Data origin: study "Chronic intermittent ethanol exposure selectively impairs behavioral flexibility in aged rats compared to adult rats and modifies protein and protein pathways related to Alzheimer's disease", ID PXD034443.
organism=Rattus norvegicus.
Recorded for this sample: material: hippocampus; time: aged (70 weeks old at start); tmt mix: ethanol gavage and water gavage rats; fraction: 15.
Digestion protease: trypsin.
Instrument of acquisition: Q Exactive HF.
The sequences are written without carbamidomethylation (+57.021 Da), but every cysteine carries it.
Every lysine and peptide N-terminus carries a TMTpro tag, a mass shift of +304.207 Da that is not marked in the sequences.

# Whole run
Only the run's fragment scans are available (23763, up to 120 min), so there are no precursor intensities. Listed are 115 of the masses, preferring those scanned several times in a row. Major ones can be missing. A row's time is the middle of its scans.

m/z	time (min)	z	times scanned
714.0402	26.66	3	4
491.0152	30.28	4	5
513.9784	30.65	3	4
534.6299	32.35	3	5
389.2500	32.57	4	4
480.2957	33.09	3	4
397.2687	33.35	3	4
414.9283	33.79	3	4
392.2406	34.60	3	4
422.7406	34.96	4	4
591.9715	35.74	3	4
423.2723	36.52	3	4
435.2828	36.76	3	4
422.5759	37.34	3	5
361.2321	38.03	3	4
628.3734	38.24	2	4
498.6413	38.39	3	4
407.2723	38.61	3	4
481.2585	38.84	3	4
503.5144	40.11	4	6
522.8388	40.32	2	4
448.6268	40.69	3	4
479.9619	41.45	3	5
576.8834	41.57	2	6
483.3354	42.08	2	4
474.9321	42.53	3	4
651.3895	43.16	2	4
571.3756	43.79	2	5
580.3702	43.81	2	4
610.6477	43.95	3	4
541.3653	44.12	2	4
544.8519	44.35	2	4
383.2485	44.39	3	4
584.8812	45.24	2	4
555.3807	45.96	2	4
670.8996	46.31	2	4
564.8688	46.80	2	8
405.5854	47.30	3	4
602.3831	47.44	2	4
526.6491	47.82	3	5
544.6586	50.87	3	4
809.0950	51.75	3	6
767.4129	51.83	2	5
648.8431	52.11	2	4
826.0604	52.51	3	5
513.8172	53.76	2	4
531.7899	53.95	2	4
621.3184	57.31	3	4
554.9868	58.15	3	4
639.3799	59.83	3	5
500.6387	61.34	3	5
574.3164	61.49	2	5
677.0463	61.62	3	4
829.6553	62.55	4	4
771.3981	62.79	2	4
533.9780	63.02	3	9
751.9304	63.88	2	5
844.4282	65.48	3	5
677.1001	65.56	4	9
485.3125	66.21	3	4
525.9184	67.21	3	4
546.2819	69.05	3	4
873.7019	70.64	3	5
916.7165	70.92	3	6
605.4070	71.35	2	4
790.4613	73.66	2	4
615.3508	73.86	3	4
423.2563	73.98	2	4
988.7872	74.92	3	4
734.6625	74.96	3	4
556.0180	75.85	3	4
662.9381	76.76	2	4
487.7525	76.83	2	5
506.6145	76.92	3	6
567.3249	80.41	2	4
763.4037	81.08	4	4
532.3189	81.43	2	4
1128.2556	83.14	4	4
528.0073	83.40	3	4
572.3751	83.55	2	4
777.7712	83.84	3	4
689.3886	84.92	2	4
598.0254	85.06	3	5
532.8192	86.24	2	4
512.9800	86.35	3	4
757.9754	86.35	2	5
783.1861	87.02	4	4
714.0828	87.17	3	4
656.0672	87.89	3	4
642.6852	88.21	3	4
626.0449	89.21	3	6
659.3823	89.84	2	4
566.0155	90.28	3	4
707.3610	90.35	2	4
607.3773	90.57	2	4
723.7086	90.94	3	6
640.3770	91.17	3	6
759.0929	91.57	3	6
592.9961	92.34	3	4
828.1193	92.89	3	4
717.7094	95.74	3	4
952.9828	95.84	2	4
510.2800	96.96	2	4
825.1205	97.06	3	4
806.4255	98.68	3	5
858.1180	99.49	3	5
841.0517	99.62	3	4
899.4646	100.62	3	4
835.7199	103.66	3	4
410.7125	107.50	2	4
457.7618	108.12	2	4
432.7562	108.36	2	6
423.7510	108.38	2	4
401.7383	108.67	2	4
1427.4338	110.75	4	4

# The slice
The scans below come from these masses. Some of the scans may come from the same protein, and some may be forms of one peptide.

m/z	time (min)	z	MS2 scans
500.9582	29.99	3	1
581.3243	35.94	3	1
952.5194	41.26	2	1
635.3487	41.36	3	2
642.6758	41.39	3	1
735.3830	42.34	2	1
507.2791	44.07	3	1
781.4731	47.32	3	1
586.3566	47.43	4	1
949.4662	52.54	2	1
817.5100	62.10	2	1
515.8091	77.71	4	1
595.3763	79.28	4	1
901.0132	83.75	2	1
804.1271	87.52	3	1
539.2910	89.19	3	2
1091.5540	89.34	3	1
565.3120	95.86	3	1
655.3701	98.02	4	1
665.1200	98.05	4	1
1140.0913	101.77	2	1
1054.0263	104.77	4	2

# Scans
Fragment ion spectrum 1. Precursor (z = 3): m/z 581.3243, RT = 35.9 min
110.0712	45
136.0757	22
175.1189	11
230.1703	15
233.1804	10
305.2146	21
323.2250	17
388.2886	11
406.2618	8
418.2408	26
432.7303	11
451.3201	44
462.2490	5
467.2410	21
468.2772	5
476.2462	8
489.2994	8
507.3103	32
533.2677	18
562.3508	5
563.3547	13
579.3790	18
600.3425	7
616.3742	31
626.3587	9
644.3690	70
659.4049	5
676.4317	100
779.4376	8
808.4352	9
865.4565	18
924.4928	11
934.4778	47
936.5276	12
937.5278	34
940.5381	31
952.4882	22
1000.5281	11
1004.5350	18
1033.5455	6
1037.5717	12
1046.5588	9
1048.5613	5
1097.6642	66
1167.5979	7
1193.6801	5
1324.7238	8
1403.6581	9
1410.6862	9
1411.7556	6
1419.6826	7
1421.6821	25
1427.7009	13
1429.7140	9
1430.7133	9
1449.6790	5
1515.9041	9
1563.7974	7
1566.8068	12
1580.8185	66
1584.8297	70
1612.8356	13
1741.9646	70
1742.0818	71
Putative IDs:
1) EDKIDDSVGR (90%)
Marked peaks:
175.1189	y1
418.2408	y4
533.2677	y5
1193.6801	y8
1324.7238	b6
1411.7556	b7
406.2618	a1
1741.9646	parent
305.2146	whole tag

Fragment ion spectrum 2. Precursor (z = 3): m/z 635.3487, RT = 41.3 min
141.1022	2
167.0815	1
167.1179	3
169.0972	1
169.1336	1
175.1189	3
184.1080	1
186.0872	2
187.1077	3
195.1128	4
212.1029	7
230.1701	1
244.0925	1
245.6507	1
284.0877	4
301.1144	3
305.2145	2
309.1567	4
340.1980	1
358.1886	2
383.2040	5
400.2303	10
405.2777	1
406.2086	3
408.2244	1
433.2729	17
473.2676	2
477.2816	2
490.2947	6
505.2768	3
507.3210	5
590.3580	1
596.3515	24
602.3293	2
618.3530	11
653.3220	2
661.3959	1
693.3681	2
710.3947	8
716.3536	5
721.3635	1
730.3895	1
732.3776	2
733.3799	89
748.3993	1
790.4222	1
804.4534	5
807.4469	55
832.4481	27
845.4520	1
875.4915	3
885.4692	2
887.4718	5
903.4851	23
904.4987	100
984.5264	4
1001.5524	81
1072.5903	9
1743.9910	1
Putative IDs:
1) QGQDVAPPPNPVPQR (99%)
Marked peaks:
175.1189	y1
400.2303	y3
596.3515	y5
710.3947	y6
807.4469	y7
904.4987	y8
1001.5524	y9
1072.5903	y10
433.2729	b1
490.2947	b2
618.3530	b3
733.3799	b4
832.4481	b5
903.4851	b6
383.2040	y3-NH3
693.3681	y6-NH3
790.4222	y7-NH3
887.4718	y8-NH3
984.5264	y9-NH3
473.2676	b2-NH3
716.3536	b4-NH3
885.4692	b6-H2O
405.2777	a1
590.3580	a3
804.4534	a5
875.4915	a6
141.1022	AP-CO internal
167.1179	PP-CO internal
169.0972	AP internal
184.1080	PN-CO internal
186.0872	GQ internal
195.1128	PP internal
212.1029	PN internal
244.0925	QD internal
301.1144	GQD internal
309.1567	PPN internal
406.2086	PPPN internal
408.2244	PNPV internal
505.2768	PPNPV internal
602.3293	PPPNPV internal
305.2145	whole tag

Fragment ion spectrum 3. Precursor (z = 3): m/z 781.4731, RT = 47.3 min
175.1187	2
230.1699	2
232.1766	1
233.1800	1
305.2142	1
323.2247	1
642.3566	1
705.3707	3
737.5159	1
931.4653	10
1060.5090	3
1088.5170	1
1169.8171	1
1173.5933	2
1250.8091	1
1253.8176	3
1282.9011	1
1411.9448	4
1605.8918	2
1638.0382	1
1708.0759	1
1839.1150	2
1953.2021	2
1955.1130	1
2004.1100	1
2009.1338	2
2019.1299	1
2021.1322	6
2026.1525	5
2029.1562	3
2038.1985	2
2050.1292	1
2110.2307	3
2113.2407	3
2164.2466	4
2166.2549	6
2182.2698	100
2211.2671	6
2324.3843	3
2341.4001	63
Putative IDs:
1) KKIEPEAMLQSR (90%)
Marked peaks:
175.1187	y1
705.3707	y6
931.4653	y8
1060.5090	y9
1173.5933	y10
1605.8918	y11
737.5159	b1
1169.8171	b2
1282.9011	b3
1411.9448	b4
1638.0382	b6
1953.2021	b9
305.2142	whole tag

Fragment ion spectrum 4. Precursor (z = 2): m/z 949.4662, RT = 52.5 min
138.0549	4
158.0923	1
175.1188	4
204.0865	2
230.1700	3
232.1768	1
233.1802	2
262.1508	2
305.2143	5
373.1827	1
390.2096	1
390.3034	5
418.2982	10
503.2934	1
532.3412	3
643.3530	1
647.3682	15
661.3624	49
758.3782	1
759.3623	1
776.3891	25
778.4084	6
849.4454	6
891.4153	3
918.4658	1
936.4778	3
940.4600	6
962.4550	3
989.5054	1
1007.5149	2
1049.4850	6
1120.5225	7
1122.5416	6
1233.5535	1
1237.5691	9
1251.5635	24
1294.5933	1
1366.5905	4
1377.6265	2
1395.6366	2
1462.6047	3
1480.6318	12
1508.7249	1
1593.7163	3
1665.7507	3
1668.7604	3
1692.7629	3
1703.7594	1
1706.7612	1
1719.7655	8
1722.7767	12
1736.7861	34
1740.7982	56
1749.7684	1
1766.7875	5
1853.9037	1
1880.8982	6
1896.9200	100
Putative IDs:
1) LNDMASADDGTLQSR (99%)
Marked peaks:
175.1188	y1
262.1508	y2
390.2096	y3
503.2934	y4
661.3624	y6
776.3891	y7
891.4153	y8
962.4550	y9
1049.4850	y10
1120.5225	y11
1251.5635	y12
1366.5905	y13
1480.6318	y14
418.2982	b1
532.3412	b2
647.3682	b3
778.4084	b4
849.4454	b5
936.4778	b6
1007.5149	b7
1122.5416	b8
1237.5691	b9
1294.5933	b10
1395.6366	b11
1508.7249	b12
158.0923	y1-NH3
373.1827	y3-NH3
643.3530	y6-H2O
758.3782	y7-H2O
759.3623	y7-NH3
1233.5535	y12-H2O
918.4658	b6-H2O
989.5054	b7-H2O
1377.6265	b11-H2O
390.3034	a1
940.4600	parent-H2O++
305.2143	whole tag

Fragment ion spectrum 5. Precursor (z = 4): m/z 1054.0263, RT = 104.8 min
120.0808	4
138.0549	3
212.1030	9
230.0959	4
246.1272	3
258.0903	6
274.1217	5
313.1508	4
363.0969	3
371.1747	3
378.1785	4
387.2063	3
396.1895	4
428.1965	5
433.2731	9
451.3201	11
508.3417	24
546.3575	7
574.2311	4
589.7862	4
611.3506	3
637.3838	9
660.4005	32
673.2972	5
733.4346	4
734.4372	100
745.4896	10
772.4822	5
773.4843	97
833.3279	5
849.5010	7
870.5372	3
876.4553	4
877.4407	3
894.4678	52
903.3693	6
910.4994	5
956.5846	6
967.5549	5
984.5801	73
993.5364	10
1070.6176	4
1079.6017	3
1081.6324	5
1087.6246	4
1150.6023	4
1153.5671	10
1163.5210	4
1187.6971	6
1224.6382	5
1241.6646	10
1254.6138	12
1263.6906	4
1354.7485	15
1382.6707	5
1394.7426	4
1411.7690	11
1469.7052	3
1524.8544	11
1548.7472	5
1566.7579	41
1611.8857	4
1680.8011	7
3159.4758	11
Putative IDs:
1) QLNLPNPCLGLSCDFLCLLNPSGATCVCPEGK (99%)
Marked peaks:
451.3201	y1
508.3417	y2
637.3838	y3
734.4372	y4
894.4678	y5
993.5364	y6
1153.5671	y7
1254.6138	y8
1382.6707	y10
1469.7052	y11
1566.7579	y12
1680.8011	y13
433.2731	b1
546.3575	b2
660.4005	b3
773.4843	b4
870.5372	b5
984.5801	b6
1081.6324	b7
1241.6646	b8
1354.7485	b9
1411.7690	b10
1524.8544	b11
1611.8857	b12
876.4553	y5-H2O
877.4407	y5-NH3
1548.7472	y12-H2O
967.5549	b6-NH3
1224.6382	b8-NH3
1394.7426	b10-NH3
745.4896	a4
956.5846	a6
212.1030	PN internal
230.0959	PC-CO internal
246.1272	CL-CO internal
258.0903	PC internal
274.1217	CL internal
313.1508	PSGA internal
363.0969	SCD internal
371.1747	PCL internal
387.2063	LCL internal
428.1965	PCLG internal
574.2311	PSGATC internal
120.0808	immonium F

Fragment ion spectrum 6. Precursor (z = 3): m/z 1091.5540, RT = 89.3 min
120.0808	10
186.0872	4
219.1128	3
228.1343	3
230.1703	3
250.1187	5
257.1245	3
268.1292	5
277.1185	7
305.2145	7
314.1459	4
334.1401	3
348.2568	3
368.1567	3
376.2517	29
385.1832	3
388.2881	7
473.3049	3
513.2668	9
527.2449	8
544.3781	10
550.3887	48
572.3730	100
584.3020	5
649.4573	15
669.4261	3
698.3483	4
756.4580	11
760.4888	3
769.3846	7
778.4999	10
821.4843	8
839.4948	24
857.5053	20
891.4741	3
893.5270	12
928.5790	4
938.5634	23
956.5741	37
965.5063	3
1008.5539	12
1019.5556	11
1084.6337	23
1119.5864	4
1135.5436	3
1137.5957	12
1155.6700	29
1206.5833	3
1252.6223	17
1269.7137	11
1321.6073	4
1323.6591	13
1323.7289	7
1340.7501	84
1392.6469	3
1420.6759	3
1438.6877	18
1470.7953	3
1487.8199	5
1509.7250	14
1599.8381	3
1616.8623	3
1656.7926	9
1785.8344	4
Putative IDs:
1) APVPSTVQANAFEFADADEDDEVKV (99%)
Marked peaks:
550.3887	y2
649.4573	y3
778.4999	y4
893.5270	y5
1008.5539	y6
1137.5957	y7
1252.6223	y8
1323.6591	y9
1438.6877	y10
1509.7250	y11
1656.7926	y12
1785.8344	y13
376.2517	b1
473.3049	b2
572.3730	b3
669.4261	b4
756.4580	b5
857.5053	b6
956.5741	b7
1084.6337	b8
1155.6700	b9
1269.7137	b10
1340.7501	b11
1487.8199	b12
1616.8623	b13
760.4888	y4-H2O
1119.5864	y7-H2O
1420.6759	y10-H2O
839.4948	b6-H2O
938.5634	b7-H2O
1323.7289	b11-NH3
1470.7953	b12-NH3
1599.8381	b13-NH3
348.2568	a1
544.3781	a3
928.5790	a7
186.0872	AN internal
219.1128	AF internal
228.1343	VQ internal
257.1245	ANA internal
277.1185	FE internal
314.1459	QAN internal
334.1401	FAD internal
385.1832	QANA internal
513.2668	PSTVQ internal
584.3020	PSTVQA internal
120.0808	immonium F
305.2145	whole tag

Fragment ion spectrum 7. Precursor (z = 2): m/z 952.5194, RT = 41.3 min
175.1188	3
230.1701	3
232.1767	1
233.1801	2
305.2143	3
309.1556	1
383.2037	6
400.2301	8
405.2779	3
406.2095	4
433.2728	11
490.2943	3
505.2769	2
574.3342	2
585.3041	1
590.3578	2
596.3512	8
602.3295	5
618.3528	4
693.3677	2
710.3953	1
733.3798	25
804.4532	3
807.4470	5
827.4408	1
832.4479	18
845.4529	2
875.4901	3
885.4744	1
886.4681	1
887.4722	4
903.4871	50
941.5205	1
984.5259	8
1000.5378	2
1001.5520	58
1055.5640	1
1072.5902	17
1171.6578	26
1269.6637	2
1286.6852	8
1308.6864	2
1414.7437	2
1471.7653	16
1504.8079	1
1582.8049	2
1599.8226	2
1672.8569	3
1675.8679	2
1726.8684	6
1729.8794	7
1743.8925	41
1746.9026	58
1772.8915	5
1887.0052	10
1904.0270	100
The same neutral mass as scan 2, in a different charge state and at about the same time. The peaks in common include scan 2's b6, y1, y3, y5, y6, y7, y9 and y10.
Putative IDs:
1) QGQDVAPPPNPVPQR (99%)
Marked peaks:
175.1188	y1
400.2301	y3
596.3512	y5
710.3953	y6
807.4470	y7
1001.5520	y9
1072.5902	y10
1171.6578	y11
1286.6852	y12
1414.7437	y13
1471.7653	y14
433.2728	b1
490.2943	b2
618.3528	b3
733.3798	b4
832.4479	b5
903.4871	b6
1000.5378	b7
1308.6864	b10
1504.8079	b12
383.2037	y3-NH3
693.3677	y6-NH3
887.4722	y8-NH3
984.5259	y9-NH3
1055.5640	y10-NH3
1269.6637	y12-NH3
885.4744	b6-H2O
405.2779	a1
590.3578	a3
804.4532	a5
875.4901	a6
1904.0270	parent
309.1556	PPN internal
406.2095	PPPN internal
505.2769	PPNPV internal
602.3295	PPPNPV internal
305.2143	whole tag

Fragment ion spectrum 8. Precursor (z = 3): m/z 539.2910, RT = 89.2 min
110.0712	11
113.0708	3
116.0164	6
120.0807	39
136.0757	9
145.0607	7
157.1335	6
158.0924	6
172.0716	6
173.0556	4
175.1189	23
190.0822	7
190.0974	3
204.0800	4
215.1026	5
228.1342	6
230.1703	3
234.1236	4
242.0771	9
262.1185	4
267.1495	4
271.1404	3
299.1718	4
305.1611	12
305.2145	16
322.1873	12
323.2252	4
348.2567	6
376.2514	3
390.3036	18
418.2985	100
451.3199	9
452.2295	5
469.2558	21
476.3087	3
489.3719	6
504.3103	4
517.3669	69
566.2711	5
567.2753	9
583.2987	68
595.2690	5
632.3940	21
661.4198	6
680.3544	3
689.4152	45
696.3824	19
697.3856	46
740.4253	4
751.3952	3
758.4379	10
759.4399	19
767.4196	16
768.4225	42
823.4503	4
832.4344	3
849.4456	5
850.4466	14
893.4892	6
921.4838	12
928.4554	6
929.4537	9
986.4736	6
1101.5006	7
Putative IDs:
1) LVN[Deamidated]GCALNFFR (99%)
Marked peaks:
175.1189	y1
322.1873	y2
469.2558	y3
583.2987	y4
696.3824	y5
767.4196	y6
418.2985	b1
517.3669	b2
632.3940	b3
689.4152	b4
849.4456	b5
158.0924	y1-NH3
305.1611	y2-NH3
452.2295	y3-NH3
566.2711	y4-NH3
390.3036	a1
489.3719	a2
661.4198	a4
145.0607	N[Deamidated]G-CO internal
173.0556	N[Deamidated]G internal
215.1026	VN[Deamidated] internal
228.1342	LN internal
234.1236	NF-CO internal
262.1185	NF internal
299.1718	ALN internal
120.0807	immonium F
305.2145	whole tag

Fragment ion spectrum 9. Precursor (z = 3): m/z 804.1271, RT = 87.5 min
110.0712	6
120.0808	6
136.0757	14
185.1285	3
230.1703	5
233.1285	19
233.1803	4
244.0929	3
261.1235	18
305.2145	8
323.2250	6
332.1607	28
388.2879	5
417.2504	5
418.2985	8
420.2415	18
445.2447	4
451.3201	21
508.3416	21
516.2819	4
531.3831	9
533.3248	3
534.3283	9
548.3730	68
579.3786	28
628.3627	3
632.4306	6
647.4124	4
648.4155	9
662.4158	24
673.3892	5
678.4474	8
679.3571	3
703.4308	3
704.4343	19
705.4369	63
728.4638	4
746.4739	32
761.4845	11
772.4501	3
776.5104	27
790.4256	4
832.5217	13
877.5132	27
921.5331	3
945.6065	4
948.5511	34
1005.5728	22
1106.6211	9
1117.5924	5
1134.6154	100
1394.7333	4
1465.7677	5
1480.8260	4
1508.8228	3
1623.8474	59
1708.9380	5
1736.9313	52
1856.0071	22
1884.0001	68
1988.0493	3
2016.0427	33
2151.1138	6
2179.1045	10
Putative IDs:
1) LLTNMAGEPYAIAVNPK (99%)
Marked peaks:
451.3201	y1
548.3730	y2
662.4158	y3
761.4845	y4
832.5217	y5
945.6065	y6
418.2985	b1
531.3831	b2
632.4306	b3
746.4739	b4
877.5132	b5
948.5511	b6
1005.5728	b7
1134.6154	b8
1394.7333	b10
1465.7677	b11
728.4638	b4-H2O
1117.5924	b8-NH3
1106.6211	a8
332.1607	PYA internal
445.2447	PYAI internal
516.2819	PYAIA internal
136.0757	immonium Y
305.2145	whole tag

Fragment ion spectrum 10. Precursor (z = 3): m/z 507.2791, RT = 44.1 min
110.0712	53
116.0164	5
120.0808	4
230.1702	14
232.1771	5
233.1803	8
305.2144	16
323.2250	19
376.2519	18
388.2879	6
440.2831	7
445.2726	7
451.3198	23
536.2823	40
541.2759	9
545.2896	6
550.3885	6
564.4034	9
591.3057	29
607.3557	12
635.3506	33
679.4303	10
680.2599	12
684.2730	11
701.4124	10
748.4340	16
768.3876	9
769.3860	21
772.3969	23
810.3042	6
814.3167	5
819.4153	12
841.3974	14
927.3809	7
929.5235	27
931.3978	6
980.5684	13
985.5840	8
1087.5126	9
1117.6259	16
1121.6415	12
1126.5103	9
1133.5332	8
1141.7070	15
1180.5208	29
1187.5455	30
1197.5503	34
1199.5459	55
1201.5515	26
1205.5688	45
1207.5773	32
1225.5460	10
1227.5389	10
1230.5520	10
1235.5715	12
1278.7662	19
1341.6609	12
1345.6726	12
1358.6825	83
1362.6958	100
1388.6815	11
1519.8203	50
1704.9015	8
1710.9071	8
Putative IDs:
1) NGDLDEVK with a sodium ion in place of a proton (+21.982 Da); the site is not settled (40%)
Marked peaks:
451.3198	y1
550.3885	y2
679.4303	y3
929.5235	y5
591.3057	b3
841.3974	b5
1519.8203	parent
305.2144	whole tag

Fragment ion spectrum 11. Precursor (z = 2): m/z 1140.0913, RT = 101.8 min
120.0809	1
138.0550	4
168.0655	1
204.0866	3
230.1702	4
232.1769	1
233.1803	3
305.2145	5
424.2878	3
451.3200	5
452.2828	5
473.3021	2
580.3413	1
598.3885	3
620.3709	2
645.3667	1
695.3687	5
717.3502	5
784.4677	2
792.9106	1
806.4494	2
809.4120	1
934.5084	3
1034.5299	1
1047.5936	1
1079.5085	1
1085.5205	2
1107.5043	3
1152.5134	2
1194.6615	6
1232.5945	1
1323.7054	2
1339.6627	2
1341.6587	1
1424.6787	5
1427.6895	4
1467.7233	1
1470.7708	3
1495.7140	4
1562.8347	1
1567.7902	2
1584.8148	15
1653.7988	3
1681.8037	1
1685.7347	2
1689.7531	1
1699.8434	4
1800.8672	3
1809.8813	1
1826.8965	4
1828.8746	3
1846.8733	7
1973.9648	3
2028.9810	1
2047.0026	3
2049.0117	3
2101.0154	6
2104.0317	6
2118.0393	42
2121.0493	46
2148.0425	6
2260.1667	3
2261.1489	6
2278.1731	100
Putative IDs: no confident match

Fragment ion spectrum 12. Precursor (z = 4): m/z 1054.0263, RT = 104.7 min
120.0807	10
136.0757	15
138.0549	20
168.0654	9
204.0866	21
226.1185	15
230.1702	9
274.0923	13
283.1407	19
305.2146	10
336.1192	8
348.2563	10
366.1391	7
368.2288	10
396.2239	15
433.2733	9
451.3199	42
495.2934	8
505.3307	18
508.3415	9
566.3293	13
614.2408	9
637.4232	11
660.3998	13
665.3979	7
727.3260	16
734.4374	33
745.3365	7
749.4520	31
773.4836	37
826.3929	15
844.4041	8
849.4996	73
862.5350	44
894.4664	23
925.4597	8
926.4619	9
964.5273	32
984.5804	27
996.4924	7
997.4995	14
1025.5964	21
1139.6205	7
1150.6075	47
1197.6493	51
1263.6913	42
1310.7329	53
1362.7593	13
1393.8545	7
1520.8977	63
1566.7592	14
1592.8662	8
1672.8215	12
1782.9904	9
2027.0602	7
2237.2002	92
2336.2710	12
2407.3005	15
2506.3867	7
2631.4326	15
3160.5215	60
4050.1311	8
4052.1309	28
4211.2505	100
Same precursor as scan 5 and at about the same time. Shared peaks include scan 5's b3, b4, b6, y1, y2, y4, y5 and y12.
Putative IDs:
1) QLNLPNPCLGLSCDFLCLLNPSGATCVCPEGK (90%)
Marked peaks:
451.3199	y1
508.3415	y2
734.4374	y4
894.4664	y5
1566.7592	y12
433.2733	b1
660.3998	b3
773.4836	b4
984.5804	b6
120.0807	immonium F
305.2146	whole tag

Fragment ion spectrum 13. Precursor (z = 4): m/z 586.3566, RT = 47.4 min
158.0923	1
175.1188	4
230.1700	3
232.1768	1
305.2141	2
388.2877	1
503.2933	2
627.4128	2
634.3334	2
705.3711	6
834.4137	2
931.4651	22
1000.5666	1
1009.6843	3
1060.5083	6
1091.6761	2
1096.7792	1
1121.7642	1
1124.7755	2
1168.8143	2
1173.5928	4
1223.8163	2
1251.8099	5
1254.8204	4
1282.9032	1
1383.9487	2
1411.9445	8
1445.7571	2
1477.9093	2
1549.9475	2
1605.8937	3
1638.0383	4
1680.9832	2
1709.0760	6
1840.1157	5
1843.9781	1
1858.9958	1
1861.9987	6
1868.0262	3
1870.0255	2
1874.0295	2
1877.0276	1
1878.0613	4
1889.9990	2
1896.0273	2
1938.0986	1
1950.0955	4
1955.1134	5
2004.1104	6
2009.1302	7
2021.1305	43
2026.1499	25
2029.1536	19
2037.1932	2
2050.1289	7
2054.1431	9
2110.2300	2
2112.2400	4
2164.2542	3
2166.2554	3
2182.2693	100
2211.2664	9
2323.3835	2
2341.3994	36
The same neutral mass as scan 3, at another charge and at about the same time. The peaks in common include scan 3's b4, b6, y1, y6, y8, y9, y10 and y11.
Putative IDs:
1) KKIEPEAMLQSR (99%)
Marked peaks:
175.1188	y1
503.2933	y4
634.3334	y5
705.3711	y6
834.4137	y7
931.4651	y8
1060.5083	y9
1173.5928	y10
1605.8937	y11
1282.9032	b3
1411.9445	b4
1638.0383	b6
1709.0760	b7
1840.1157	b8
158.0923	y1-NH3
1383.9487	a4
305.2141	whole tag

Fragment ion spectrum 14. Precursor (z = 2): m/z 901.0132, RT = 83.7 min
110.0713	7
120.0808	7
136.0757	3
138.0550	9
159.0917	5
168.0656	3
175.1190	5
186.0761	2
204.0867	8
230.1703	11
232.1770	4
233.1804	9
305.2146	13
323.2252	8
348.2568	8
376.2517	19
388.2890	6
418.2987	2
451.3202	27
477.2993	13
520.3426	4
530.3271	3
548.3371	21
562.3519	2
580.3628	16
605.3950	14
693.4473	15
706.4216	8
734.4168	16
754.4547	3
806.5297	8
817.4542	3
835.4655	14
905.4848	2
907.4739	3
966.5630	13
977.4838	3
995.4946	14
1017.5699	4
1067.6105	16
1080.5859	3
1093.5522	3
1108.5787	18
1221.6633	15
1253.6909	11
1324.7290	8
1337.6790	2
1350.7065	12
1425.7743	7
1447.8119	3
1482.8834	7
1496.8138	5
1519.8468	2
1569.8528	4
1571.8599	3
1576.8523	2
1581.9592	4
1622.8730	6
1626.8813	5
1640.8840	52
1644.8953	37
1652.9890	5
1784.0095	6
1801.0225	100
Putative IDs:
1) ATAWTCLLEK (99%)
Marked peaks:
451.3202	y1
580.3628	y2
693.4473	y3
806.5297	y4
966.5630	y5
1067.6105	y6
1253.6909	y7
1324.7290	y8
1425.7743	y9
376.2517	b1
477.2993	b2
548.3371	b3
734.4168	b4
835.4655	b5
995.4946	b6
1108.5787	b7
1221.6633	b8
1350.7065	b9
562.3519	y2-H2O
530.3271	b3-H2O
817.4542	b5-H2O
977.4838	b6-H2O
348.2568	a1
520.3426	a3
706.4216	a4
1080.5859	a7
1801.0225	parent
159.0917	immonium W
305.2146	whole tag

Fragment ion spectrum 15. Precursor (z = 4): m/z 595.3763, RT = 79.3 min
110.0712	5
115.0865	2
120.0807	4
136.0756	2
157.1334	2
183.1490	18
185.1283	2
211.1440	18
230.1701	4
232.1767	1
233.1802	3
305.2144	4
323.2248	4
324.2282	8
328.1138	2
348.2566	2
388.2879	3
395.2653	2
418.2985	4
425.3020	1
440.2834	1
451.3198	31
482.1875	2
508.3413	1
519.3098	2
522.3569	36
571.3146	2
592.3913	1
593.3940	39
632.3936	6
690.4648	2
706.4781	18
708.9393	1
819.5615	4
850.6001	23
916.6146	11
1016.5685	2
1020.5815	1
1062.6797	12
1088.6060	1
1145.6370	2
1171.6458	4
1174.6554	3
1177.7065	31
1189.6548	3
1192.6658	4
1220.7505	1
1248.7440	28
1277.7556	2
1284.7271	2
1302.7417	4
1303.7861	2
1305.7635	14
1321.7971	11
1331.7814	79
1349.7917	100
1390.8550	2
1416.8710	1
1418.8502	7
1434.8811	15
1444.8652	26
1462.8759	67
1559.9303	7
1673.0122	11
Putative IDs:
1) LKPDDATIPLLAAK (99%)
Marked peaks:
451.3198	y1
522.3569	y2
593.3940	y3
706.4781	y4
819.5615	y5
916.6146	y6
418.2985	b1
850.6001	b2
1062.6797	b4
1177.7065	b5
1248.7440	b6
1349.7917	b7
1462.8759	b8
1559.9303	b9
1673.0122	b10
592.3913	y9-H2O++
1331.7814	b7-H2O
1444.8652	b8-H2O
1220.7505	a6
1321.7971	a7
1434.8811	a8
157.1334	LA-CO internal
183.1490	IP-CO internal
185.1283	LA internal
211.1440	IP internal
324.2282	IPL internal
328.1138	PDD internal
395.2653	PLLA internal
305.2144	whole tag

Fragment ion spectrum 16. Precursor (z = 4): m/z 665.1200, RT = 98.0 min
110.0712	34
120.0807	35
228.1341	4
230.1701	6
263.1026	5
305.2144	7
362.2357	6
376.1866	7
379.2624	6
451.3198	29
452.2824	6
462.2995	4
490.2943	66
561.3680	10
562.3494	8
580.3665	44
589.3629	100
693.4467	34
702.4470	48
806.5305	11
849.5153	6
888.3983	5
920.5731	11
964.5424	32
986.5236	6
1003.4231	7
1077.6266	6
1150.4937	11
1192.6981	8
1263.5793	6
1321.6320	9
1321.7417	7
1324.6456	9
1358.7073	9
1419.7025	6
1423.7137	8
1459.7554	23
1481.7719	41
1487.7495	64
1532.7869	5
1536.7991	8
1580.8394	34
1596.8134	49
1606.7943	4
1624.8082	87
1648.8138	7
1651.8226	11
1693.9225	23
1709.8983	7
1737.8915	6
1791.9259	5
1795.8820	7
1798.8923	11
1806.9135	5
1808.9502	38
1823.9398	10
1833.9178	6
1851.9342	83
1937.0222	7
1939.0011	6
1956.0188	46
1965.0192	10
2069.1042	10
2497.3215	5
Putative IDs:
1) GQVLFDLVCEHLNLLEK, carrying a sodium ion in place of a proton (+21.982 Da) at an undetermined site (90%)
Marked peaks:
451.3198	y1
580.3665	y2
693.4467	y3
806.5305	y4
920.5731	y5
1321.7417	y8
1481.7719	y9
1580.8394	y10
1693.9225	y11
1808.9502	y12
1956.0188	y13
2069.1042	y14
362.2357	b1
490.2943	b2
589.3629	b3
702.4470	b4
849.5153	b5
964.5424	b6
1077.6266	b7
1487.7495	b10
1624.8082	b11
1737.8915	b12
1851.9342	b13
1965.0192	b14
562.3494	y2-H2O
1791.9259	y12-NH3
1939.0011	y13-NH3
1606.7943	b11-H2O
1833.9178	b13-H2O
462.2995	a2
561.3680	a3
1459.7554	a10
1596.8134	a11
1709.8983	a12
1823.9398	a13
1937.0222	a14
228.1341	QV internal
263.1026	FD internal
376.1866	LFD internal
110.0712	immonium H
120.0807	immonium F
305.2144	whole tag

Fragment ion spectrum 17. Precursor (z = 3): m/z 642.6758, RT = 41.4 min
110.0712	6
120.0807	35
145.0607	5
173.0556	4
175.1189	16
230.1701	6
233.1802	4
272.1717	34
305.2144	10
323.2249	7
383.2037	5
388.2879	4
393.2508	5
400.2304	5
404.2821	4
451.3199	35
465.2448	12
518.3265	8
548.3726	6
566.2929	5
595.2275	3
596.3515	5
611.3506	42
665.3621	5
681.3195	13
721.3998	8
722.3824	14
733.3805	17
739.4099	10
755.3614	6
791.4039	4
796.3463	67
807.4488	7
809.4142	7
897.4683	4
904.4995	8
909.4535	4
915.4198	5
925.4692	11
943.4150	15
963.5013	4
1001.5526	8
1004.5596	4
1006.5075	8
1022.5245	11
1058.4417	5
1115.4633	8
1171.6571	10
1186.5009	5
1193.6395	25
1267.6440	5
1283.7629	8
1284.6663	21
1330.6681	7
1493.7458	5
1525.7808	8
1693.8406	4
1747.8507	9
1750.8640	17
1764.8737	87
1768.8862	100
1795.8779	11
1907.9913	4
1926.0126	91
Putative IDs:
1) QGQDVAPPPNPVPQR and a sodium ion in place of a proton (+21.982 Da), position not fixed by the fragments (40%)
Marked peaks:
175.1189	y1
400.2304	y3
596.3515	y5
807.4488	y7
904.4995	y8
1001.5526	y9
1171.6571	y11
1493.7458	y14
755.3614	b4
925.4692	b6
1022.5245	b7
1330.6681	b10
383.2037	y3-NH3
897.4683	a6
1926.0126	parent
305.2144	whole tag

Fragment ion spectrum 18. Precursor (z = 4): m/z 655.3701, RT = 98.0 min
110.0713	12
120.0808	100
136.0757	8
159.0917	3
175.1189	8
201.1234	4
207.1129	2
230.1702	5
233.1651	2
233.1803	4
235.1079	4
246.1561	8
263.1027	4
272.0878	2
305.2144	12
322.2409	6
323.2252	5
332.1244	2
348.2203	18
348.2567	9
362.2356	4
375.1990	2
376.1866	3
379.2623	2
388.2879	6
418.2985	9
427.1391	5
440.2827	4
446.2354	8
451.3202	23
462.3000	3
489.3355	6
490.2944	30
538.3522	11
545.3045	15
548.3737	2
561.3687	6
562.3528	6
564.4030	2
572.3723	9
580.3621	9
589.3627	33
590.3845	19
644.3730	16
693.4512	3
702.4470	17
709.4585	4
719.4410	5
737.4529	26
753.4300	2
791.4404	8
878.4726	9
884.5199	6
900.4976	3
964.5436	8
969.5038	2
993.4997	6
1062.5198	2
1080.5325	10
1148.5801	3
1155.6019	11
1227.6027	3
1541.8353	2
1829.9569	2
Compared with scan 16, this peptide measures about 39.00 Da lighter. The peaks in common include that scan's b1, b2, b3, b4, b6, y1, y2 and y3. Moved by the same mass: scan 16's y10 to 1541.8353.
Putative IDs:
1) GQVLFDLVCEHLN[Ammonia-loss]LLEK (65%)
Marked peaks:
451.3202	y1
580.3621	y2
693.4512	y3
1541.8353	y10
362.2356	b1
490.2944	b2
589.3627	b3
702.4470	b4
964.5436	b6
562.3528	y2-H2O
462.3000	a2
561.3687	a3
235.1079	FD-CO internal
263.1027	FD internal
376.1866	LFD internal
427.1391	CEH internal
110.0713	immonium H
120.0808	immonium F
305.2144	whole tag

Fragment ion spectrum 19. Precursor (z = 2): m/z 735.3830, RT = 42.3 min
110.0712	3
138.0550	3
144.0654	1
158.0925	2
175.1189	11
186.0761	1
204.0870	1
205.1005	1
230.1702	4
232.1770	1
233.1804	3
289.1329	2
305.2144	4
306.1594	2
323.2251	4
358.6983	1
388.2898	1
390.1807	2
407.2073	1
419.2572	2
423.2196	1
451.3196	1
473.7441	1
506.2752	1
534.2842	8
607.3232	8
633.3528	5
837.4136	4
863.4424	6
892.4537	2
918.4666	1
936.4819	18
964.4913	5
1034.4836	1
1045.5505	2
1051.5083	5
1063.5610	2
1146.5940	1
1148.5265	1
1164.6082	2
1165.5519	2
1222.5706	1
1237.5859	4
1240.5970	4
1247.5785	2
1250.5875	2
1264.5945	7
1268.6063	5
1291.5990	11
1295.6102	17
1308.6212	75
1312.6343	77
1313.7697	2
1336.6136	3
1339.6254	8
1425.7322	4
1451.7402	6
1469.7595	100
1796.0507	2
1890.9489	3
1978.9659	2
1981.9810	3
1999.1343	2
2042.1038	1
Putative IDs:
1) NDVTETVTMR (99%)
Marked peaks:
175.1189	y1
306.1594	y2
407.2073	y3
506.2752	y4
607.3232	y5
837.4136	y7
936.4819	y8
1051.5083	y9
419.2572	b1
534.2842	b2
633.3528	b3
863.4424	b5
964.4913	b6
1063.5610	b7
1164.6082	b8
158.0925	y1-NH3
289.1329	y2-NH3
390.1807	y3-NH3
918.4666	y8-H2O
1034.4836	y9-NH3
1045.5505	b7-H2O
1146.5940	b8-H2O
1469.7595	parent
305.2144	whole tag

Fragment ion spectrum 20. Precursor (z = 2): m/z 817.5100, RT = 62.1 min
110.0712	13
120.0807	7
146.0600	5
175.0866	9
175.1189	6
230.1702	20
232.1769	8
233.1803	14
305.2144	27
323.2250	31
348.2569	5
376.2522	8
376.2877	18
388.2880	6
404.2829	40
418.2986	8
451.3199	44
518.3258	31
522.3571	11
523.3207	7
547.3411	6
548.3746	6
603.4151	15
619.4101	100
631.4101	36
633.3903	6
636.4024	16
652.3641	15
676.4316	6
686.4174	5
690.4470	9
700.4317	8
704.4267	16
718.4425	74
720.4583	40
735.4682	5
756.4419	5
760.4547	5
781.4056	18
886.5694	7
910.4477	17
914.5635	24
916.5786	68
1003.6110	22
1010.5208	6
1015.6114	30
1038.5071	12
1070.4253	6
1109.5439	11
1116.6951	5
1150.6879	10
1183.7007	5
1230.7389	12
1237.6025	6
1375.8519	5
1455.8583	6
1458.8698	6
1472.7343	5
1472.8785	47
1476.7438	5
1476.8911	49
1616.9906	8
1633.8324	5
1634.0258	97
Putative IDs:
1) VNLSPVTPAK (99%)
Marked peaks:
451.3199	y1
522.3571	y2
619.4101	y3
720.4583	y4
916.5786	y6
1003.6110	y7
1116.6951	y8
1230.7389	y9
404.2829	b1
518.3258	b2
631.4101	b3
718.4425	b4
914.5635	b6
1015.6114	b7
1183.7007	b9
700.4317	b4-H2O
376.2877	a1
603.4151	a3
690.4470	a4
886.5694	a6
305.2144	whole tag

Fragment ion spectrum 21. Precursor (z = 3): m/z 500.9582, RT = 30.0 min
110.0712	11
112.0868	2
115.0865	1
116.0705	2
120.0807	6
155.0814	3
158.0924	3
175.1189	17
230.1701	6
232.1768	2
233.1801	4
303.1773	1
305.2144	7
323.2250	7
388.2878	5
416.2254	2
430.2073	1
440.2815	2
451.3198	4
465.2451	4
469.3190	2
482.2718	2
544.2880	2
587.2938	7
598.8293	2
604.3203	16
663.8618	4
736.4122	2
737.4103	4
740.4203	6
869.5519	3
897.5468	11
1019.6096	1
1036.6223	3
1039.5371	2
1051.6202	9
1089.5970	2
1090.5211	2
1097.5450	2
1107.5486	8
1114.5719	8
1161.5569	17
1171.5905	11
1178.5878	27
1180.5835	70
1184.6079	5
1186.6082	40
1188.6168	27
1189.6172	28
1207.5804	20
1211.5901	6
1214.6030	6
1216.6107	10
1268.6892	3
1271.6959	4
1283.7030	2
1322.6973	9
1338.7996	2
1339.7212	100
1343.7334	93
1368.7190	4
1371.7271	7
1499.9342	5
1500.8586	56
Putative IDs:
1) CKPGFQR (90%)
Marked peaks:
175.1189	y1
303.1773	y2
604.3203	y5
1036.6223	y6
465.2451	b1
897.5468	b2
1051.6202	b4
158.0924	y1-NH3
587.2938	y5-NH3
869.5519	a2
1500.8586	parent
112.0868	immonium R-NH3
120.0807	immonium F
305.2144	whole tag

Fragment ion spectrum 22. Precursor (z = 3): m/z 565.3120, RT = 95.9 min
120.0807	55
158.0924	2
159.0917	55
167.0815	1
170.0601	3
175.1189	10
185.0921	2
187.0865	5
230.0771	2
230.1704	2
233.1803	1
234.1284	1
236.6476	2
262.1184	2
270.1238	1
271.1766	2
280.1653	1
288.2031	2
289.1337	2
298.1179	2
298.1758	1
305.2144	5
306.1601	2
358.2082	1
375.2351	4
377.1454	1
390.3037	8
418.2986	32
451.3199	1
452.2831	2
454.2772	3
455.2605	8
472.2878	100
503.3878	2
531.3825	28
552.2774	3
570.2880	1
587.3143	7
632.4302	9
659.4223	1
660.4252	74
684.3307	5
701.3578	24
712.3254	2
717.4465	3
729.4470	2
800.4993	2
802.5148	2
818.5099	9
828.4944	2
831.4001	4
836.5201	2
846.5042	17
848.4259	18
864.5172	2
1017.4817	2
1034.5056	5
Putative IDs:
1) LLEWFNDPSLR (99%)
Marked peaks:
175.1189	y1
288.2031	y2
375.2351	y3
472.2878	y4
236.6476	y4++
587.3143	y5
701.3578	y6
848.4259	y7
1034.5056	y8
418.2986	b1
531.3825	b2
660.4252	b3
846.5042	b4
158.0924	y1-NH3
271.1766	y2-NH3
358.2082	y3-NH3
454.2772	y4-H2O
455.2605	y4-NH3
570.2880	y5-NH3
684.3307	y6-NH3
831.4001	y7-NH3
1017.4817	y8-NH3
828.4944	b4-H2O
390.3037	a1
503.3878	a2
632.4302	a3
818.5099	a4
167.0815	PS-H2O internal
185.0921	PS internal
230.0771	ND internal
262.1184	FN internal
280.1653	PSL-H2O internal
298.1758	PSL internal
377.1454	FND internal
120.0807	immonium F
159.0917	immonium W
305.2144	whole tag

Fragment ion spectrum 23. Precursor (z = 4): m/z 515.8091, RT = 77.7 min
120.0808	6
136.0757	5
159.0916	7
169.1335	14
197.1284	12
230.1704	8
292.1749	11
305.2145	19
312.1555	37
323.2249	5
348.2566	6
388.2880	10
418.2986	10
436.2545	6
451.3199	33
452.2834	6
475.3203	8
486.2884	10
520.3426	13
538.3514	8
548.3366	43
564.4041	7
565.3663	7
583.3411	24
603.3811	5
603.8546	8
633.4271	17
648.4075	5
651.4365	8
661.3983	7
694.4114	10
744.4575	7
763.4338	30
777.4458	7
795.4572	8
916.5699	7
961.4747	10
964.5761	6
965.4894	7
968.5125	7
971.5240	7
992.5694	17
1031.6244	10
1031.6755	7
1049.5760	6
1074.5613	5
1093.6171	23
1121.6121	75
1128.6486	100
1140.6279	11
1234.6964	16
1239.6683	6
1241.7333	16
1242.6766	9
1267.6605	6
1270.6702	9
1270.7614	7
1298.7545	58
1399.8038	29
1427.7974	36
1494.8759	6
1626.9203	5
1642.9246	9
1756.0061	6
Putative IDs:
1) LGWVRPDLGELS[Dehydrated]K (80%)
2) LGWVRPDLGE[Dehydrated]LSK (5%)
Localization is not certain.
Marked peaks for the first candidate:
451.3199	y1
520.3426	y2
633.4271	y3
1642.9246	y12
418.2986	b1
475.3203	b2
661.3983	b3
916.5699	b5
1128.6486	b7
1241.7333	b8
1298.7545	b9
1427.7974	b10
744.4575	y4-H2O
1270.7614	a9
1399.8038	a10
312.1555	ELS[Dehydrated] internal
159.0916	immonium W
305.2145	whole tag

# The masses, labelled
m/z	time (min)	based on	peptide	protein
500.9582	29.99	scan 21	CKPGFQR	Lrp1b
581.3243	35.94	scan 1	EDKIDDSVGR	Lrp1b
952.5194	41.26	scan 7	QGQDVAPPPNPVPQR	a variant or close relative of Mapre3
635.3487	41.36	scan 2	QGQDVAPPPNPVPQR	a variant or close relative of Mapre3
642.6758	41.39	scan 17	QGQDVAPPPNPVPQR with a sodium ion in place of a proton (+21.982 Da); the site is not settled (only a guess)	a variant or close relative of Mapre3, if the peptide is right
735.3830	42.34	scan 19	NDVTETVTMR	Lrp1b
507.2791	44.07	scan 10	NGDLDEVK with a sodium ion in place of a proton (+21.982 Da); the site is not settled (only a guess)	Mtpn, if the peptide is right
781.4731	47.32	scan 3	KKIEPEAMLQSR	Epb41l1
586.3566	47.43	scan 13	KKIEPEAMLQSR	Epb41l1
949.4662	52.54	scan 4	LNDMASADDGTLQSR	Ranbp3
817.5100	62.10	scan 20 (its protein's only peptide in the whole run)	VNLSPVTPAK	Cracd (rests on one peptide)
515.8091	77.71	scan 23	LGWVRPDLGELS[Dehydrated]K (site uncertain)	Ndufa8
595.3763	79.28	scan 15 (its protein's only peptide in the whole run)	LKPDDATIPLLAAK	Ttc7b (rests on one peptide)
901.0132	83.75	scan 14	ATAWTCLLEK	Ranbp3
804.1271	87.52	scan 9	LLTNMAGEPYAIAVNPK	Lrp1b
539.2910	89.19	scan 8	LVN[Deamidated]GCALNFFR	Ndufa8
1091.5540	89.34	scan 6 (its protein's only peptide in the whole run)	APVPSTVQANAFEFADADEDDEVKV	Cdc42ep1 (rests on one peptide)
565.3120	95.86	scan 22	LLEWFNDPSLR	Rapgef2
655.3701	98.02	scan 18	GQVLFDLVCEHLN[Ammonia-loss]LLEK (uncertain)	Epb41l1, if the peptide is right
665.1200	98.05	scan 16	GQVLFDLVCEHLNLLEK with a sodium ion in place of a proton (+21.982 Da); the site is not settled	Epb41l1
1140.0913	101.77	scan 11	not assigned	-
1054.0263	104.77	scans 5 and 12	QLNLPNPCLGLSCDFLCLLNPSGATCVCPEGK	Lrp1b

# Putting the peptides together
- Scans 1, 5, 9, 12, 19 and 21: 5 peptides of LDL receptor related protein 1B (Lrp1b, F1M443). These scans cover residues 343-352, 1791-1800, 3506-3512, 3698-3714 and 3846-3877 of its 4243 residues.
- Scans 3, 13 and 16: 2 peptides of Band 4.1-like protein 1 (Epb41l1, Q9WTP0). These scans cover residues 119-135 and 708-719 of its 879 residues. Scan 18 may belong here too.
- Scans 4 and 14: 2 peptides of Ran-binding protein 3 (Ranbp3, A0A8I5ZVI9). These scans cover residues 406-415 and 455-469 of its 594 residues.
- Scans 8 and 23: 2 peptides of NADH dehydrogenase [ubiquinone] 1 alpha subcomplex subunit 8 (Ndufa8, F7EXQ7). These scans cover residues 113-123 and 166-178 of its 223 residues.